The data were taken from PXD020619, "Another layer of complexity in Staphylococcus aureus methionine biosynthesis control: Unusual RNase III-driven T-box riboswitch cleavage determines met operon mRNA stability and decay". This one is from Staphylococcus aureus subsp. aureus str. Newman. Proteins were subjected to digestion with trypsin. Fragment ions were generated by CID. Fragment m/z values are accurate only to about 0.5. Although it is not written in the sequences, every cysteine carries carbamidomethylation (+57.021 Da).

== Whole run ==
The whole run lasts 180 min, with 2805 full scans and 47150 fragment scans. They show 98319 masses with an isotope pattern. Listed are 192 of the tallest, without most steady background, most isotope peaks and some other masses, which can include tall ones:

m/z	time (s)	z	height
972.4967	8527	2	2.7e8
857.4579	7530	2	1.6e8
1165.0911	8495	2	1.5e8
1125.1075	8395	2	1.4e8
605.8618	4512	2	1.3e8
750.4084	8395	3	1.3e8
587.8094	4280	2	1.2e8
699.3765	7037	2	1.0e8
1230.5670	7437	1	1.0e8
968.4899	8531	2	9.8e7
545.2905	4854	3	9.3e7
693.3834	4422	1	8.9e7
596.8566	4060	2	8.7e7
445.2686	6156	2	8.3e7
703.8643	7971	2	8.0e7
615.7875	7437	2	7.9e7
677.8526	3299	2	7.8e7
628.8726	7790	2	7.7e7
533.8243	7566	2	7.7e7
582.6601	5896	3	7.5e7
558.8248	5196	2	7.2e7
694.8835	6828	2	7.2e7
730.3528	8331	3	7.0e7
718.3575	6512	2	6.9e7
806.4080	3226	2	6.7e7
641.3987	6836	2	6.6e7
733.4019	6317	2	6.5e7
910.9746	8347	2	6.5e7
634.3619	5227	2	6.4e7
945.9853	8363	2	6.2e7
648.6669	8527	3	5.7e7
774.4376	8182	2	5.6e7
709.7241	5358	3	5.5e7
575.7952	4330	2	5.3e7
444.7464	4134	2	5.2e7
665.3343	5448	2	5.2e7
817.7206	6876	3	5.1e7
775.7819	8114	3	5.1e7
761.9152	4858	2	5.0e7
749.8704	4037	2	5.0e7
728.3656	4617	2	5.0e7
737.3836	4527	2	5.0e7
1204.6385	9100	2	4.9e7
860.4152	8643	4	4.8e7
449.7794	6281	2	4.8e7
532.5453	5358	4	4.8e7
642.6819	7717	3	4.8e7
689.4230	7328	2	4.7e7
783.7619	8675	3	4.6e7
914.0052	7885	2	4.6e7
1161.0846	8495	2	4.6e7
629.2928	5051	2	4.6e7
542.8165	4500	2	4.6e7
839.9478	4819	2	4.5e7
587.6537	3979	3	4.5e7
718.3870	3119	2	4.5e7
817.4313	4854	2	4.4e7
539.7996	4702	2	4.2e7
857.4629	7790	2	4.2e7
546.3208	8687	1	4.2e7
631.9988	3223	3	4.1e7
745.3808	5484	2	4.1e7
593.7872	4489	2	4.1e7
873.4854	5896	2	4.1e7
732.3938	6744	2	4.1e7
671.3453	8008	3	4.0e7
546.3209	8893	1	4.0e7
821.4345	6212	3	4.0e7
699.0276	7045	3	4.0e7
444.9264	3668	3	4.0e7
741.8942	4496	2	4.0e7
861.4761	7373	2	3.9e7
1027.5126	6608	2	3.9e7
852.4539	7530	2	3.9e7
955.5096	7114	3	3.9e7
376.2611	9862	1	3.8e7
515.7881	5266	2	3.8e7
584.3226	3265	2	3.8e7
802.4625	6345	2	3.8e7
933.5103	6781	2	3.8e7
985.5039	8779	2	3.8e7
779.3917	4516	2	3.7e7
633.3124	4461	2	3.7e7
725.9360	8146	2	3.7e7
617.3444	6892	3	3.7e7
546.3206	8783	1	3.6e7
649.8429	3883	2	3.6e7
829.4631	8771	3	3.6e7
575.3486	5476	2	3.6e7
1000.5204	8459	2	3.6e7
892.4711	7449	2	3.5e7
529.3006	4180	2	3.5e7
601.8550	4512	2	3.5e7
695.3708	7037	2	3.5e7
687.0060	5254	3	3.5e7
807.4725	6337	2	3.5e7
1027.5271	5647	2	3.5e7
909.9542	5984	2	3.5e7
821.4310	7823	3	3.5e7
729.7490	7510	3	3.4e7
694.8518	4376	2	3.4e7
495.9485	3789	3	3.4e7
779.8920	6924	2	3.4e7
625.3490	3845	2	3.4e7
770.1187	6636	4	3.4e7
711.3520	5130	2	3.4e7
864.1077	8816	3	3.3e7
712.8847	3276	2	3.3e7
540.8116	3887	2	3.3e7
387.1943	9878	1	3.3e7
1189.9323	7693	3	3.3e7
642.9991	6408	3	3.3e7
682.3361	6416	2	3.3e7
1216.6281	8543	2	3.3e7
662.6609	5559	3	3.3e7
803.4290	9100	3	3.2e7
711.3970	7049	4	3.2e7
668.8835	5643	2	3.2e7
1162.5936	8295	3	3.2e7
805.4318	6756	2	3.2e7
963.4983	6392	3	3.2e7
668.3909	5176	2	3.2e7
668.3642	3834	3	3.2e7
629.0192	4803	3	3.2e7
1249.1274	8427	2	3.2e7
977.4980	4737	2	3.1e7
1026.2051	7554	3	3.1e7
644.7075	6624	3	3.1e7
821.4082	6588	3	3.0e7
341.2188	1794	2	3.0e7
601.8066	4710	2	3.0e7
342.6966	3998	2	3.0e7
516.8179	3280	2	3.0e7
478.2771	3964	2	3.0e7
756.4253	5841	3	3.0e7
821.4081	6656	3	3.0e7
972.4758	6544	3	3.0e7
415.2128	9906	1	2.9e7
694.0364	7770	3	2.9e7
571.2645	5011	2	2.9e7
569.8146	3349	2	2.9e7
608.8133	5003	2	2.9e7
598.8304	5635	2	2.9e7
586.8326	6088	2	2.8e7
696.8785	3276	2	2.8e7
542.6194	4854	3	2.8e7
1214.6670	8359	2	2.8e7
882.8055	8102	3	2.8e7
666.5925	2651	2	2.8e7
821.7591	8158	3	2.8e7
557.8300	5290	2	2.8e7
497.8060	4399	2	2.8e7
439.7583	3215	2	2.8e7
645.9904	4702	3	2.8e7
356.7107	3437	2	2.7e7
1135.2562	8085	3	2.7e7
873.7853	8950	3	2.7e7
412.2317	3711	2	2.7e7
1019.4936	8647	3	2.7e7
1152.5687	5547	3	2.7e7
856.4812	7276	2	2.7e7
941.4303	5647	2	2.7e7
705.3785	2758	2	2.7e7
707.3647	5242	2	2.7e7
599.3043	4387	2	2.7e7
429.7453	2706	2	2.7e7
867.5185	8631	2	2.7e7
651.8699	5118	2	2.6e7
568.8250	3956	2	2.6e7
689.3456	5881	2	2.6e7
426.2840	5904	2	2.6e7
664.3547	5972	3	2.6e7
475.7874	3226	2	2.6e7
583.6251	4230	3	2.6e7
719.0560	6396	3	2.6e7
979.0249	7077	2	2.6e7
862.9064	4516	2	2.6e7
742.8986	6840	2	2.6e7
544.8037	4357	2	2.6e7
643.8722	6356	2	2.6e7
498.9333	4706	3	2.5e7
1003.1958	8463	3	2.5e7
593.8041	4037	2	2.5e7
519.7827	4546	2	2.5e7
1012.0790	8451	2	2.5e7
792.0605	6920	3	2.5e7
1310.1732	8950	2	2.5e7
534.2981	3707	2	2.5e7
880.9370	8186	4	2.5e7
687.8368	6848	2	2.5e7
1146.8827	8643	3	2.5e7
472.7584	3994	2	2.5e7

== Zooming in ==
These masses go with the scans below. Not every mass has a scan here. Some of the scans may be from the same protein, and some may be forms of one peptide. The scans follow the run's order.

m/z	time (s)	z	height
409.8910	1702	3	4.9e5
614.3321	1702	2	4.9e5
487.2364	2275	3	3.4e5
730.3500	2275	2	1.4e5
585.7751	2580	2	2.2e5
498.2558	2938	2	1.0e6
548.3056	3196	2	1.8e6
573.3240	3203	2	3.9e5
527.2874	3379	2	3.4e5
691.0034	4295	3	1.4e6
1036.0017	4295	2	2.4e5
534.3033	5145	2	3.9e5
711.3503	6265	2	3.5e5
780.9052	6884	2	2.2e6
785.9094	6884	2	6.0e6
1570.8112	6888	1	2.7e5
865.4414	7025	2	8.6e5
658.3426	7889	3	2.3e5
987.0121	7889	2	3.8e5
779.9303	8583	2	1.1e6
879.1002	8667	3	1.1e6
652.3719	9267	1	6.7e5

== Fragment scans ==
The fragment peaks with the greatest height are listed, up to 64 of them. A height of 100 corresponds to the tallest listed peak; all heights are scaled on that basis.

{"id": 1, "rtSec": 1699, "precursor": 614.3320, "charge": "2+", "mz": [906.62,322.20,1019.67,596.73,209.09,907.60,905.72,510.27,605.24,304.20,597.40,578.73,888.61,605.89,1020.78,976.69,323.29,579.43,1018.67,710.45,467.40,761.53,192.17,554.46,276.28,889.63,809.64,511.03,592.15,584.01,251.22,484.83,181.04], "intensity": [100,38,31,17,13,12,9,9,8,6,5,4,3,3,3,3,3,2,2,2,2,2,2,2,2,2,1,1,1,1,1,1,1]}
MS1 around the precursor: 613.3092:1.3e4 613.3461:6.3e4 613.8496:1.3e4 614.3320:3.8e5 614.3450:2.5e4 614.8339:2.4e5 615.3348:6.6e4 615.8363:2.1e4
Candidate: AHLPVNENTPK(+8)
Conf.: 0.99
Source protein: Threonine synthase (thrC, A0A0H3KG89)
Fragment assignments:
- b2+, 209.09
- b3-H2O+, 304.20
- b3+, 322.20
- y4+, 467.40
- y9++, 510.27
- y5-NH3+, 579.43
- prec-H2O++, 605.24
- y6+, 710.45
- b7+, 761.53
- y8-H2O+, 888.61
- y8+, 906.62
- y8+ isotope, 907.60
- b9+, 976.69
- y9+, 1019.67
- y9+ isotope, 1020.78

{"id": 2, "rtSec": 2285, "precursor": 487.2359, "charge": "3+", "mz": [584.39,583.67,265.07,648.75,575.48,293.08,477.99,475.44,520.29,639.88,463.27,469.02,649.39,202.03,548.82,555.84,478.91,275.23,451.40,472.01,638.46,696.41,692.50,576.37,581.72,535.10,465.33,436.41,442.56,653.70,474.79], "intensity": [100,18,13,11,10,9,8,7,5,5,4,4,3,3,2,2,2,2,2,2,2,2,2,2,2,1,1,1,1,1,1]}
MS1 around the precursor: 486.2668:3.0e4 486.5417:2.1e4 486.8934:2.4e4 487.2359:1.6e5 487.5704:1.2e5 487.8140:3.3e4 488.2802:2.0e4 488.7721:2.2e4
Candidate: YEGANPTGSFK(+8)DR(+10)
Conf.: 0.99
Source protein: Threonine synthase (thrC, A0A0H3KG89)
Fragment assignments:
- a2+, 265.07
- b2+, 293.08
- y8++, 463.27
- y9++, 520.29
- y10++, 555.84
- y11-H2O++, 575.48
- y11++, 584.39
- y12-H2O++, 639.88
- y12++, 648.75

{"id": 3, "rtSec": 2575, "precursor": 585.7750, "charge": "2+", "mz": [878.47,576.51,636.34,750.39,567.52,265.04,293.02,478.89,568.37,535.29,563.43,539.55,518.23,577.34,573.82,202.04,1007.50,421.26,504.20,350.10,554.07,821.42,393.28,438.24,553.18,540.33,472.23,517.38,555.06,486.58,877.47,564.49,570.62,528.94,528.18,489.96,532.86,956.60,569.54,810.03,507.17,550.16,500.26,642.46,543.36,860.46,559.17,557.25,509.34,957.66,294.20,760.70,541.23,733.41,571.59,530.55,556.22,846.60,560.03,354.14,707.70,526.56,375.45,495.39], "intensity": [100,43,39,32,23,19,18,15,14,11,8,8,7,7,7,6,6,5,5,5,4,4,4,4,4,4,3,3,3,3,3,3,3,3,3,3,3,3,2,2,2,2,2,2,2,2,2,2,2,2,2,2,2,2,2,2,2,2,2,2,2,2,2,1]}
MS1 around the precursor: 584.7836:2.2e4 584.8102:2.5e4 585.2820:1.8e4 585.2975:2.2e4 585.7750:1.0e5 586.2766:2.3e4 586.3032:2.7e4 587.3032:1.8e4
Candidate: YEGANPTGSFK
Conf.: 0.99
Source protein: Threonine synthase (thrC, A0A0H3KG89)
Fragment assignments:
- a2+, 265.04
- b2+, 293.02
- b3+, 350.10
- a4+, 393.28
- y4+, 438.24
- b5-NH3+, 518.23
- b5+, 535.29
- prec-H2O++, 576.51
- y6+, 636.34
- y7+, 750.39
- y8+, 821.42
- b9+, 877.47
- y9+, 878.47

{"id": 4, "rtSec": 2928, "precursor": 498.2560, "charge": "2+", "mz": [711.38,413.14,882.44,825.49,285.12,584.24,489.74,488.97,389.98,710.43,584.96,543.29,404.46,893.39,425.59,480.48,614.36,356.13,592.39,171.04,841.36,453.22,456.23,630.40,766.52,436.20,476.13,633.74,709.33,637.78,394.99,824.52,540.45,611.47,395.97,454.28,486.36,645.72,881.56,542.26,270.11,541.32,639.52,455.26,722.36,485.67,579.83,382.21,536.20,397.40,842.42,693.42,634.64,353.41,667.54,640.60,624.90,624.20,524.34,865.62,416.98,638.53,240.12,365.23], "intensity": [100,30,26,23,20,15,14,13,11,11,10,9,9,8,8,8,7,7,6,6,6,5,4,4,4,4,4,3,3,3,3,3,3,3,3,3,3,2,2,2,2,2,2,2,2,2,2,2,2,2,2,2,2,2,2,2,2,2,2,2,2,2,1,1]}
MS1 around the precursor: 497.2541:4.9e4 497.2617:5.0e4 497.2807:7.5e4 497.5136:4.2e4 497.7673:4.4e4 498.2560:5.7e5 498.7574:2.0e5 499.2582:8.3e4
Candidate: IGNPASWDK(+8)
Conf.: 0.99
Source protein: Threonine synthase (thrC, A0A0H3KG89)
Fragment assignments:
- b2+, 171.04
- y2+, 270.11
- b3+, 285.12
- b4+, 382.21
- y7++, 413.14
- b5-NH3+, 436.20
- b5+, 453.22
- y3+, 456.23
- y4+, 543.29
- y5+, 614.36
- b7-NH3+, 709.33
- y6+, 711.38
- y7+, 825.49
- b8+, 841.36
- b8+ isotope, 842.42
- y8+, 882.44

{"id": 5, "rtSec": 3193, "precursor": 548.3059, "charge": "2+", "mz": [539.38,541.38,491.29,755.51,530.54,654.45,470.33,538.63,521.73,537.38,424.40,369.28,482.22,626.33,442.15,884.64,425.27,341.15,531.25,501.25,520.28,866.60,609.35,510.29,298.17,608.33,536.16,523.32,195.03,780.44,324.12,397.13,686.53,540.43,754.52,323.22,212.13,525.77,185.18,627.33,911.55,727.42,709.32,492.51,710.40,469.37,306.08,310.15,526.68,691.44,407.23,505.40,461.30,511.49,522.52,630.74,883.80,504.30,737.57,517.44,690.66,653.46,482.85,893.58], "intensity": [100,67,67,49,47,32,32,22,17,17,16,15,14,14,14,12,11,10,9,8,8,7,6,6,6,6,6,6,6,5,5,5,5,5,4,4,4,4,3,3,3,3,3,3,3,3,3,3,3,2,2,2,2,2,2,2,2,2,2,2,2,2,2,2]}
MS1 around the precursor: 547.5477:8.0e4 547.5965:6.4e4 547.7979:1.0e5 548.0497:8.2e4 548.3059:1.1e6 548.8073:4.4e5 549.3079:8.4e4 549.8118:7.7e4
Candidate: NPETIATAIR(+10)
Conf.: 0.99
Source protein: Threonine synthase (thrC, A0A0H3KG89)
Fragment assignments:
- y1+, 185.18
- b2-NH3+, 195.03
- b2+, 212.13
- y2+, 298.17
- b3-H2O+, 323.22
- b3-NH3+, 324.12
- b3+, 341.15
- y3+, 369.28
- b4+, 442.15
- y4+, 470.33
- y9-H2O++, 482.22
- y9++, 491.29
- y5-H2O+, 523.32
- b5-H2O+, 537.38
- prec-H2O++, 539.38
- y5+, 541.38
- b6-H2O+, 608.33
- b6-NH3+, 609.35
- b6+, 626.33
- b6+ isotope, 627.33
- y6+, 654.45
- b7-H2O+, 709.32
- b7+, 727.42
- y7-H2O+, 737.57
- y7+, 755.51
- b8-H2O+, 780.44
- y8-H2O+, 866.60
- y8+, 884.64
- b9-H2O+, 893.58
- b9+, 911.55

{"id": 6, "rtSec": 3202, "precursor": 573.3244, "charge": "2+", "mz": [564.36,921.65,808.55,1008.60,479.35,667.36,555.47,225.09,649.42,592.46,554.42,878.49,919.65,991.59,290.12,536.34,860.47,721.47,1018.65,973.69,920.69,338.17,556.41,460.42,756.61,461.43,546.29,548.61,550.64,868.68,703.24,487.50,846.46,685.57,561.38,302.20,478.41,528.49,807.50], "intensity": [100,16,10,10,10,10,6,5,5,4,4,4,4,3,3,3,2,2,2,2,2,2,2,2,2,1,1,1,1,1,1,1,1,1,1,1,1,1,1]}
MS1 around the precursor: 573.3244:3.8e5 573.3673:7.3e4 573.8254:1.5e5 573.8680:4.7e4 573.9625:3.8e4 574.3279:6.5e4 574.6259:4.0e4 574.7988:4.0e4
Candidate: HSISEIPNIK(+8)
Conf.: 0.99
Source protein: DNA mismatch repair protein MutS (mutS, A6QGJ4)
Fragment assignments:
- b2+, 225.09
- y4+, 479.35
- b5-H2O+, 536.34
- b5+, 554.42
- prec-H2O++, 564.36
- y5+, 592.46
- b6-H2O+, 649.42
- b6+, 667.36
- y6+, 721.47
- y7+, 808.55
- b8-H2O+, 860.47
- b8+, 878.49
- y8+, 921.65
- b9-H2O+, 973.69
- y9+, 1008.60

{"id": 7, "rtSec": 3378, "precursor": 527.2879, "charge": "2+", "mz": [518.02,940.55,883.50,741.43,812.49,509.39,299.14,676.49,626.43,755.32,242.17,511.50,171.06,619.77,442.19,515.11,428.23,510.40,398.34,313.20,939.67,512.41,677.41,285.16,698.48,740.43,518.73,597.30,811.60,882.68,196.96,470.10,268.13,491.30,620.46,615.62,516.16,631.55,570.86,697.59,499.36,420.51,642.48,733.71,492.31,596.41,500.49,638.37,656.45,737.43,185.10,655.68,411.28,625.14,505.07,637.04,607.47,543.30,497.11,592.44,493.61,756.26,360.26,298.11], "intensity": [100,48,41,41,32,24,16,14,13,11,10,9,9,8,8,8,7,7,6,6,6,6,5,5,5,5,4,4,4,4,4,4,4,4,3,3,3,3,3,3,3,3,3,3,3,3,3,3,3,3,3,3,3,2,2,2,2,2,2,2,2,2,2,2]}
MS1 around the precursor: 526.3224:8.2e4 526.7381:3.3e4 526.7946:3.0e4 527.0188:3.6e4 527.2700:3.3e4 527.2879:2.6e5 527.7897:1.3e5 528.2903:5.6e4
Candidate: IGAADDLVSGK(+8)
Conf.: 0.99
Source protein: DNA mismatch repair protein MutS (mutS, A6QGJ4)
Fragment assignments:
- b2+, 171.06
- b3+, 242.17
- a4+, 285.16
- y3+, 299.14
- b4+, 313.20
- y4+, 398.34
- b5+, 428.23
- y5+, 511.50
- prec-H2O++, 518.02
- b6+, 543.30
- y6+, 626.43
- b7-H2O+, 638.37
- b7+, 656.45
- b8-H2O+, 737.43
- y7+, 741.43
- b8+, 755.32
- b8+ isotope, 756.26
- y8+, 812.49
- y9+, 883.50
- y10+, 940.55

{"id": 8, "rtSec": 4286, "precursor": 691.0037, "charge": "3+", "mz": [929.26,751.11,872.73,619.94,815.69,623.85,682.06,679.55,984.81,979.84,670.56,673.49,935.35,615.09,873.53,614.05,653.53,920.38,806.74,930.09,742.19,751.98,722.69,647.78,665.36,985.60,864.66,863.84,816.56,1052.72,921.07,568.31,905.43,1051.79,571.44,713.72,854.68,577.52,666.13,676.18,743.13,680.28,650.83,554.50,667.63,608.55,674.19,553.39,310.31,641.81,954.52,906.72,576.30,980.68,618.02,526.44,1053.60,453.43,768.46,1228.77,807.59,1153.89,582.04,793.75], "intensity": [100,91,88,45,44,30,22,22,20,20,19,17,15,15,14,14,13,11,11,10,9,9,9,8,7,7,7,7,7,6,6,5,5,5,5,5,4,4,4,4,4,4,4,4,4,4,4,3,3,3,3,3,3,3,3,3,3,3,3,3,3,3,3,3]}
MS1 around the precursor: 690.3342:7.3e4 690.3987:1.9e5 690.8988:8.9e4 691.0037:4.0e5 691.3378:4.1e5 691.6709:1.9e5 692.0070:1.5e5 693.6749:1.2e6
Candidate: LTLNEGNTPLIHCENMSK
Conf.: 0.99
Source protein: Threonine synthase (thrC, A0A0H3KG89)
Fragment assignments:
- b3-H2O+, 310.31
- b5-H2O+, 553.39
- b5+, 571.44
- y10++, 615.09
- y16+++, 619.94
- y17+++, 653.53
- y11++, 665.36
- y12++, 722.69
- b7+ or y13-H2O++, 742.19
- y13++, 751.11
- y6+, 768.46
- y14++, 815.69
- y15++, 872.73
- y7+, 905.43
- y16-NH3++ or y16-H2O++, 920.38
- y16++, 929.26
- y17++, 979.84
- y10+, 1228.77

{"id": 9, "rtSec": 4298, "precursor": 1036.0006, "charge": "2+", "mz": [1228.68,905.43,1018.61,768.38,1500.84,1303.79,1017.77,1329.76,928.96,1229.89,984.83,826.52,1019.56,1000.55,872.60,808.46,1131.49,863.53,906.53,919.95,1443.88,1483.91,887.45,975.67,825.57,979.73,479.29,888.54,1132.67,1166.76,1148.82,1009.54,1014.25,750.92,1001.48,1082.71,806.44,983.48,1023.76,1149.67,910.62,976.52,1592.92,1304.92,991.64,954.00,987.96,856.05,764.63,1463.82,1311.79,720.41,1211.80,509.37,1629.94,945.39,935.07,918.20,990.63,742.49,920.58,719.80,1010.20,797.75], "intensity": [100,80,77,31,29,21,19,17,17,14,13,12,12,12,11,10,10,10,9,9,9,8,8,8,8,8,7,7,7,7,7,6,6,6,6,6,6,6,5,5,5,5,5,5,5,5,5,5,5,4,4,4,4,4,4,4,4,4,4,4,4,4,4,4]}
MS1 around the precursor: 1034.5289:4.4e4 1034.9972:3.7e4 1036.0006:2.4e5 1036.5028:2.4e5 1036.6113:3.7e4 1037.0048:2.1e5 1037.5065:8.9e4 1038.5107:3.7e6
Same neutral mass as scan 8, in a different charge state and at about the same time. The peaks in common include that scan's y6+, y7+, y10+, y13++, y15++, y16++ and y17++.
Candidate: LTLNEGNTPLIHCENMSK
Conf.: 0.99
Source protein: Threonine synthase (thrC, A0A0H3KG89)
Fragment assignments:
- y4+, 479.29
- b7+, 742.49
- y13++, 750.92
- y6+, 768.38
- b8-H2O+, 825.57
- b8-NH3+, 826.52
- y15-H2O++, 863.53
- y15++, 872.60
- y7-H2O+, 887.45
- y7+, 905.43
- y7+ isotope, 906.53
- y16++, 928.96
- y17++, 979.73
- y8-H2O+, 1000.55
- y8+, 1018.61
- y8+ isotope, 1019.56
- y9+, 1131.49
- y9+ isotope, 1132.67
- b11-H2O+, 1148.82
- b11+, 1166.76
- y10+, 1228.68
- b12+, 1303.79
- b12+ isotope, 1304.92
- y11-H2O+, 1311.79
- y11+, 1329.76
- y12+, 1443.88
- b13+, 1463.82
- y13+, 1500.84
- b14+, 1592.92
- y14+, 1629.94

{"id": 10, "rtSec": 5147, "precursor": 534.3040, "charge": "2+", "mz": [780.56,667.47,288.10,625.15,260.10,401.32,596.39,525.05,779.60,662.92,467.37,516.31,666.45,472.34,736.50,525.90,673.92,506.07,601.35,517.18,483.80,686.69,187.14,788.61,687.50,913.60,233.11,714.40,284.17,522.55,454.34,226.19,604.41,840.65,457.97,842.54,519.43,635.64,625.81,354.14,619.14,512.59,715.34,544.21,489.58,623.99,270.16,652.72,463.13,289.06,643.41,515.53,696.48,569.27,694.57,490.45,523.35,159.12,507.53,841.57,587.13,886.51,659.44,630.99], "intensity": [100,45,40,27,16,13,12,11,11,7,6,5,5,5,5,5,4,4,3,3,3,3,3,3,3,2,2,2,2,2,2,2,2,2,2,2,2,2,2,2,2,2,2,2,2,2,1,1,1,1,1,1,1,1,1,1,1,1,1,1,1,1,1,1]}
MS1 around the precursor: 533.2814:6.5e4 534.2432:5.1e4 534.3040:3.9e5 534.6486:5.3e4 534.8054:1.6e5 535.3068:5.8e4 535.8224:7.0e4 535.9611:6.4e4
Candidate: TWLAELQAK(+8)
Conf.: 0.99
Source protein: DNA mismatch repair protein MutS (mutS, A6QGJ4)
Fragment assignments:
- y2+, 226.19
- a2+, 260.10
- b2+, 288.10
- b3+, 401.32
- b4-H2O+, 454.34
- y4+, 467.37
- b4+, 472.34
- y8++, 483.80
- prec-H2O++, 525.05
- y5+, 596.39
- b5+, 601.35
- y6+, 667.47
- b6+, 714.40
- y7+, 780.56
- b7+, 842.54
- b8+, 913.60

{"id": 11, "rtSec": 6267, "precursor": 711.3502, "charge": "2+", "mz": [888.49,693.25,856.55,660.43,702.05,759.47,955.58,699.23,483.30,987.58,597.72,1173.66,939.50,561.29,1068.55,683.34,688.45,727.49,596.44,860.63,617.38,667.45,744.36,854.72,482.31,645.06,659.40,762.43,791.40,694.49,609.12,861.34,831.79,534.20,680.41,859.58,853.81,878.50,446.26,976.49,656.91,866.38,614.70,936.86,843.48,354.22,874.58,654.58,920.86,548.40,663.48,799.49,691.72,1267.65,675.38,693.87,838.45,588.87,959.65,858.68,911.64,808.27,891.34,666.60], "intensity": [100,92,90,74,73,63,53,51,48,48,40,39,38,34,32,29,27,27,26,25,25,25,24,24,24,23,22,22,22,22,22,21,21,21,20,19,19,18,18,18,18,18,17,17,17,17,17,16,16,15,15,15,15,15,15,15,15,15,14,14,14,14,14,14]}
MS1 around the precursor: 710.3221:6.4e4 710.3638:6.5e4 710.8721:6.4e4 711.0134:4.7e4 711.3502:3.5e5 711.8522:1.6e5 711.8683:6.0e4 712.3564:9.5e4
Candidate: STFMVEMLEAQK(+8)
Conf.: 0.99
Source protein: DNA mismatch repair protein MutS (mutS, A6QGJ4)
Fragment assignments:
- y3+, 354.22
- y4+, 483.30
- b5-H2O+, 548.40
- y5+, 596.44
- y10++, 617.38
- prec-H2O++, 702.05
- y6+, 727.49
- y7-H2O+, 838.45
- y7+, 856.55
- b8+, 939.50
- y8+, 955.58
- b9+, 1068.55
- b11+, 1267.65

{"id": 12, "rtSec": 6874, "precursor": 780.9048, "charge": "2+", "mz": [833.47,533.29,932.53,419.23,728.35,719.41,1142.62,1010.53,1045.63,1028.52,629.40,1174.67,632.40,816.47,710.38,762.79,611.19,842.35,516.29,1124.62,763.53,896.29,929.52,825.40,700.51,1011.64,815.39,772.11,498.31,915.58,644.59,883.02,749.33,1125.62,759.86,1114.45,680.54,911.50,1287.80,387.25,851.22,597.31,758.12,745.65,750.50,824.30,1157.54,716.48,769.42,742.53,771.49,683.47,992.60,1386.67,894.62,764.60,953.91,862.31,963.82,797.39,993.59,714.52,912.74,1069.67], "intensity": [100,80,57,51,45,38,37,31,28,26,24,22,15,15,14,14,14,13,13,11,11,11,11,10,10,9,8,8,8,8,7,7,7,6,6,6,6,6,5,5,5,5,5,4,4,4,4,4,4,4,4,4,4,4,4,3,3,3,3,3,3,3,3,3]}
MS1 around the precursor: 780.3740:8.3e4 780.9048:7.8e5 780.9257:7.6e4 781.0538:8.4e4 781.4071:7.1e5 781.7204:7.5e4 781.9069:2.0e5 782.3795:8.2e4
Candidate: SGEIELVNSVNPFR
Conf.: 0.99
Source protein: Threonine synthase (thrC, A0A0H3KG89)
Fragment assignments:
- b4+, 387.25
- y3+, 419.23
- b5-H2O+, 498.31
- b5+, 516.29
- y4+, 533.29
- b6+, 629.40
- y5+, 632.40
- y11++, 644.59
- b7-H2O+, 710.38
- y6+, 719.41
- b7+, 728.35
- prec-H2O++, 772.11
- y7-H2O+, 815.39
- y7-NH3+, 816.47
- b8-NH3+, 825.40
- y7+, 833.47
- b8+, 842.35
- b9-H2O+, 911.50
- y8-NH3+, 915.58
- b9+, 929.52
- y8+, 932.53
- b10-H2O+, 1010.53
- b10-H2O+ isotope, 1011.64
- b10+, 1028.52
- y9+, 1045.63
- b11-H2O+, 1124.62
- b11+, 1142.62
- y10+, 1174.67
- y11+, 1287.80
- b13+, 1386.67

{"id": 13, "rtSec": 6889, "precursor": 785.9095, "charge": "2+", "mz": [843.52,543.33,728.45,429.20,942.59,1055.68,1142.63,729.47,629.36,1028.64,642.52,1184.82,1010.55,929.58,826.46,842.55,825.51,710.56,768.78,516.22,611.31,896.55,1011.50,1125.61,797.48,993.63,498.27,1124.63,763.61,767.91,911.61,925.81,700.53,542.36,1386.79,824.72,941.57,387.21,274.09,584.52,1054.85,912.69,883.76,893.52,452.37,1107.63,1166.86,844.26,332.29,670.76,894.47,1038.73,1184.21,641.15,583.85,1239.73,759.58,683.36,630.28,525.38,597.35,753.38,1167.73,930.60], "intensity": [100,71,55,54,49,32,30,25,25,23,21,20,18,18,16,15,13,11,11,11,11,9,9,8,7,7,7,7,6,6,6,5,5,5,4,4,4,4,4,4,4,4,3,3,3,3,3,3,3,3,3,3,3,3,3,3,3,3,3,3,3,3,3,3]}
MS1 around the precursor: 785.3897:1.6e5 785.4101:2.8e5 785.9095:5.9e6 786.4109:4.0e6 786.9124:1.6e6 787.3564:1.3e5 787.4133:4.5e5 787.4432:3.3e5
Compared with scan 12, this peptide measures about 10.01 Da heavier. The peaks in common include that scan's b5+, b6+, b7+, b8+, b9+, b10+, b11+ and b13+. Moved by the same mass: that scan's y3+ to 429.20, y4+ to 543.33, y5+ to 642.52, y6+ to 729.47, y7+ to 843.52.
Candidate: SGEIELVNSVNPFR(+10)
Conf.: 0.99
Source protein: Threonine synthase (thrC, A0A0H3KG89)
Fragment assignments:
- b3+, 274.09
- y2+, 332.29
- b4+, 387.21
- y3+, 429.20
- b5-H2O+, 498.27
- b5+, 516.22
- y4-H2O+, 525.38
- y4+, 543.33
- b6-H2O+, 611.31
- b6+, 629.36
- b6+ isotope, 630.28
- y5+, 642.52
- a7+, 700.53
- b7-H2O+, 710.56
- b7+, 728.45
- y6+, 729.47
- b8-NH3+ or y7-H2O+, 825.51
- y7-NH3+, 826.46
- b8+, 842.55
- y7+, 843.52
- b9-H2O+, 911.61
- b9-H2O+ isotope, 912.69
- b9+, 929.58
- b9+ isotope, 930.60
- y8+, 942.59
- b10-H2O+, 1010.55
- b10-H2O+ isotope, 1011.50
- b10+, 1028.64
- y9-NH3+, 1038.73
- y9+, 1055.68
- b11-H2O+, 1124.63
- b11-NH3+, 1125.61
- b11+, 1142.63
- y10+, 1184.82
- b12+, 1239.73
- b13+, 1386.79

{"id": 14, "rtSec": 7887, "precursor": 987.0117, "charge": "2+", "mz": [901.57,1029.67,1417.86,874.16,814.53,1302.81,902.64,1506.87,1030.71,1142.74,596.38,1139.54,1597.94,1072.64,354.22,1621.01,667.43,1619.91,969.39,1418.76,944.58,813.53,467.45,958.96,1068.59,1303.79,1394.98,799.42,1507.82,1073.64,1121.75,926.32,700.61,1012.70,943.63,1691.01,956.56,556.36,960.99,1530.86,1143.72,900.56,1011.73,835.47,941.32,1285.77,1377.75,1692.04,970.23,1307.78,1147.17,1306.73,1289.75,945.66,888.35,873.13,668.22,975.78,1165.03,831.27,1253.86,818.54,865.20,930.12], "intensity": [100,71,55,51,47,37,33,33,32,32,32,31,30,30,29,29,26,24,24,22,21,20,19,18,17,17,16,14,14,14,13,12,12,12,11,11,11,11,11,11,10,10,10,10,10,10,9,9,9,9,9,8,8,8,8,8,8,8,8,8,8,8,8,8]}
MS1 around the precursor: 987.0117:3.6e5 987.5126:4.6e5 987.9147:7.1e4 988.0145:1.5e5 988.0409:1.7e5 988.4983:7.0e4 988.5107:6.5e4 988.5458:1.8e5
Candidate: IISELDCLQSFAEIAQK(+8)
Conf.: 0.99
Source protein: DNA mismatch repair protein MutS (mutS, A6QGJ4)
Fragment assignments:
- y3+, 354.22
- y4+, 467.45
- b5+, 556.36
- y5+, 596.38
- y6+, 667.43
- y12-H2O++, 700.61
- b7-H2O+, 813.53
- y7+, 814.53
- y15-H2O++, 865.20
- y15++, 874.16
- y8+, 901.57
- y8+ isotope, 902.64
- y16++, 930.12
- b8+, 944.58
- b8+ isotope, 945.66
- y9+, 1029.67
- y9+ isotope, 1030.71
- b9+, 1072.64
- b9+ isotope, 1073.64
- y10+, 1142.74
- y10+ isotope, 1143.72
- y11-NH3+, 1285.77
- b11-NH3+, 1289.75
- y11+, 1302.81
- y11+ isotope, 1303.79
- b11+, 1306.73
- b12+, 1377.75
- y12+, 1417.86
- y12+ isotope, 1418.76
- b13+, 1506.87
- b13+ isotope, 1507.82
- y13+, 1530.86
- b14+, 1619.91
- b14+ isotope, 1621.01
- b15+, 1691.01
- b15+ isotope, 1692.04

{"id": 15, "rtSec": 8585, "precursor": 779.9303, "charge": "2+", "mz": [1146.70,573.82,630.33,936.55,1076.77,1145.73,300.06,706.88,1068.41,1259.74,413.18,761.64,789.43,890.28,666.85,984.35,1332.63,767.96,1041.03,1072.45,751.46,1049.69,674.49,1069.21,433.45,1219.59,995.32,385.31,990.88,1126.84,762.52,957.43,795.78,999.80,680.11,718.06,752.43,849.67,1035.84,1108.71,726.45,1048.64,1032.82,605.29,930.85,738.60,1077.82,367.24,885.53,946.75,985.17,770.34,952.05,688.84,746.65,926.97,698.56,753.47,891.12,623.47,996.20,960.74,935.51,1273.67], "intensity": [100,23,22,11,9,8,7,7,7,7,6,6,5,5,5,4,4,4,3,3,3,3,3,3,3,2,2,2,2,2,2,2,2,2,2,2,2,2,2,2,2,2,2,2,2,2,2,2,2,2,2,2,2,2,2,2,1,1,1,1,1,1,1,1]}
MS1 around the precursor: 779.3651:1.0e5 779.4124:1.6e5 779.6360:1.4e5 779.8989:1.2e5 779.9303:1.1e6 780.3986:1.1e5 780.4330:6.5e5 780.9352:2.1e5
Candidate: EAVLPIFDQIFTR(+10)
Conf.: 0.99
Source protein: DNA mismatch repair protein MutS (mutS, A6QGJ4)
Fragment assignments:
- a4+, 385.31
- b4+, 413.18
- y3+, 433.45
- y9++, 573.82
- b6+, 623.47
- y10++, 630.33
- y5+, 674.49
- y11++, 680.11
- y6+, 789.43
- b8+, 885.53
- y7+, 936.55
- y8+, 1049.69
- y9+, 1146.70
- y10+, 1259.74

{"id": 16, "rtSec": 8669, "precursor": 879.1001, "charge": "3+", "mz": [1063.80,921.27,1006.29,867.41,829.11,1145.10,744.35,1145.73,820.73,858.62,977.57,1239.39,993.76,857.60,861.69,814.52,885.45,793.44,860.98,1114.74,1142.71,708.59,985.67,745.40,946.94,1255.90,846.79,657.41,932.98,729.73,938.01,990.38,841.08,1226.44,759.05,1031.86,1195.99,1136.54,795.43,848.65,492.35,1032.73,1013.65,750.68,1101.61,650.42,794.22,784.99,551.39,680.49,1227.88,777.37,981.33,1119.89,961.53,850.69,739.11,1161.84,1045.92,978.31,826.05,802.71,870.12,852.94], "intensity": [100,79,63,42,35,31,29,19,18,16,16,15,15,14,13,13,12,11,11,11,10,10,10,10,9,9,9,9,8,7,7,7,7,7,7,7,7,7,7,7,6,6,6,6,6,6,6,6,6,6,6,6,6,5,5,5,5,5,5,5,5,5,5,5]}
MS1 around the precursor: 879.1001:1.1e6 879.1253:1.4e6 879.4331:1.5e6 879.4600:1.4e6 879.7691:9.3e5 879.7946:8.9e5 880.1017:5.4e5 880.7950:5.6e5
Candidate: GTSTYDGLALAQAMIEYVAETSHAK(+8)
Conf.: 0.99
Source protein: DNA mismatch repair protein MutS (mutS, A6QGJ4)
Fragment assignments:
- y5+, 551.39
- y6+, 680.49
- b8-H2O+, 777.37
- y14++, 793.44
- b8+, 795.43
- y15++, 829.11
- y16++, 885.45
- y17++, 921.27
- b10-H2O+, 961.53
- y18++, 977.57
- y19++, 1006.29
- y9+, 1013.65
- y20++, 1063.80
- y10+, 1142.71
- y21++, 1145.10
- y23++, 1239.39

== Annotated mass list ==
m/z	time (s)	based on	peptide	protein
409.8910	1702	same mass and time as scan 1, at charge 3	AHLPVNENTPK(+8)	thrC
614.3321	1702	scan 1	AHLPVNENTPK(+8)	thrC
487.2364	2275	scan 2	YEGANPTGSFK(+8)DR(+10)	thrC
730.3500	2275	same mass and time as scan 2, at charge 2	YEGANPTGSFK(+8)DR(+10)	thrC
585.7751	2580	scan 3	YEGANPTGSFK	thrC
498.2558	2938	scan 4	IGNPASWDK(+8)	thrC
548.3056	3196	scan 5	NPETIATAIR(+10)	thrC
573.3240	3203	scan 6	HSISEIPNIK(+8)	mutS
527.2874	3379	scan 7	IGAADDLVSGK(+8)	mutS
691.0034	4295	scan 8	LTLNEGNTPLIHCENMSK	thrC
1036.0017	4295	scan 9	LTLNEGNTPLIHCENMSK	thrC
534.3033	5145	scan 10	TWLAELQAK(+8)	mutS
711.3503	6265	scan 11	STFMVEMLEAQK(+8)	mutS
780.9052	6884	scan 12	SGEIELVNSVNPFR	thrC
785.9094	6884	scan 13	SGEIELVNSVNPFR(+10)	thrC
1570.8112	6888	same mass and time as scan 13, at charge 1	SGEIELVNSVNPFR(+10)	thrC
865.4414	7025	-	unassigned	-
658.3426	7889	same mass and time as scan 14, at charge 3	IISELDCLQSFAEIAQK(+8)	mutS
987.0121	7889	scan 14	IISELDCLQSFAEIAQK(+8)	mutS
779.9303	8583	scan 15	EAVLPIFDQIFTR(+10)	mutS
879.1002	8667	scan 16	GTSTYDGLALAQAMIEYVAETSHAK(+8)	mutS
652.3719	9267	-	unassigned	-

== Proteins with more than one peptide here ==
- Scans 1, 2, 3, 4, 5, 8, 9, 12 and 13: 7 peptides of Threonine synthase (thrC, A0A0H3KG89). These scans cover residues 13-41, 51-63, 147-160 and 233-251 of its 353 residues.
- Scans 6, 7, 10, 11, 14, 15 and 16: 7 peptides of DNA mismatch repair protein MutS (mutS, A6QGJ4). These scans cover residues 355-364, 429-437, 535-551, 632-667 and 686-710 of its 872 residues.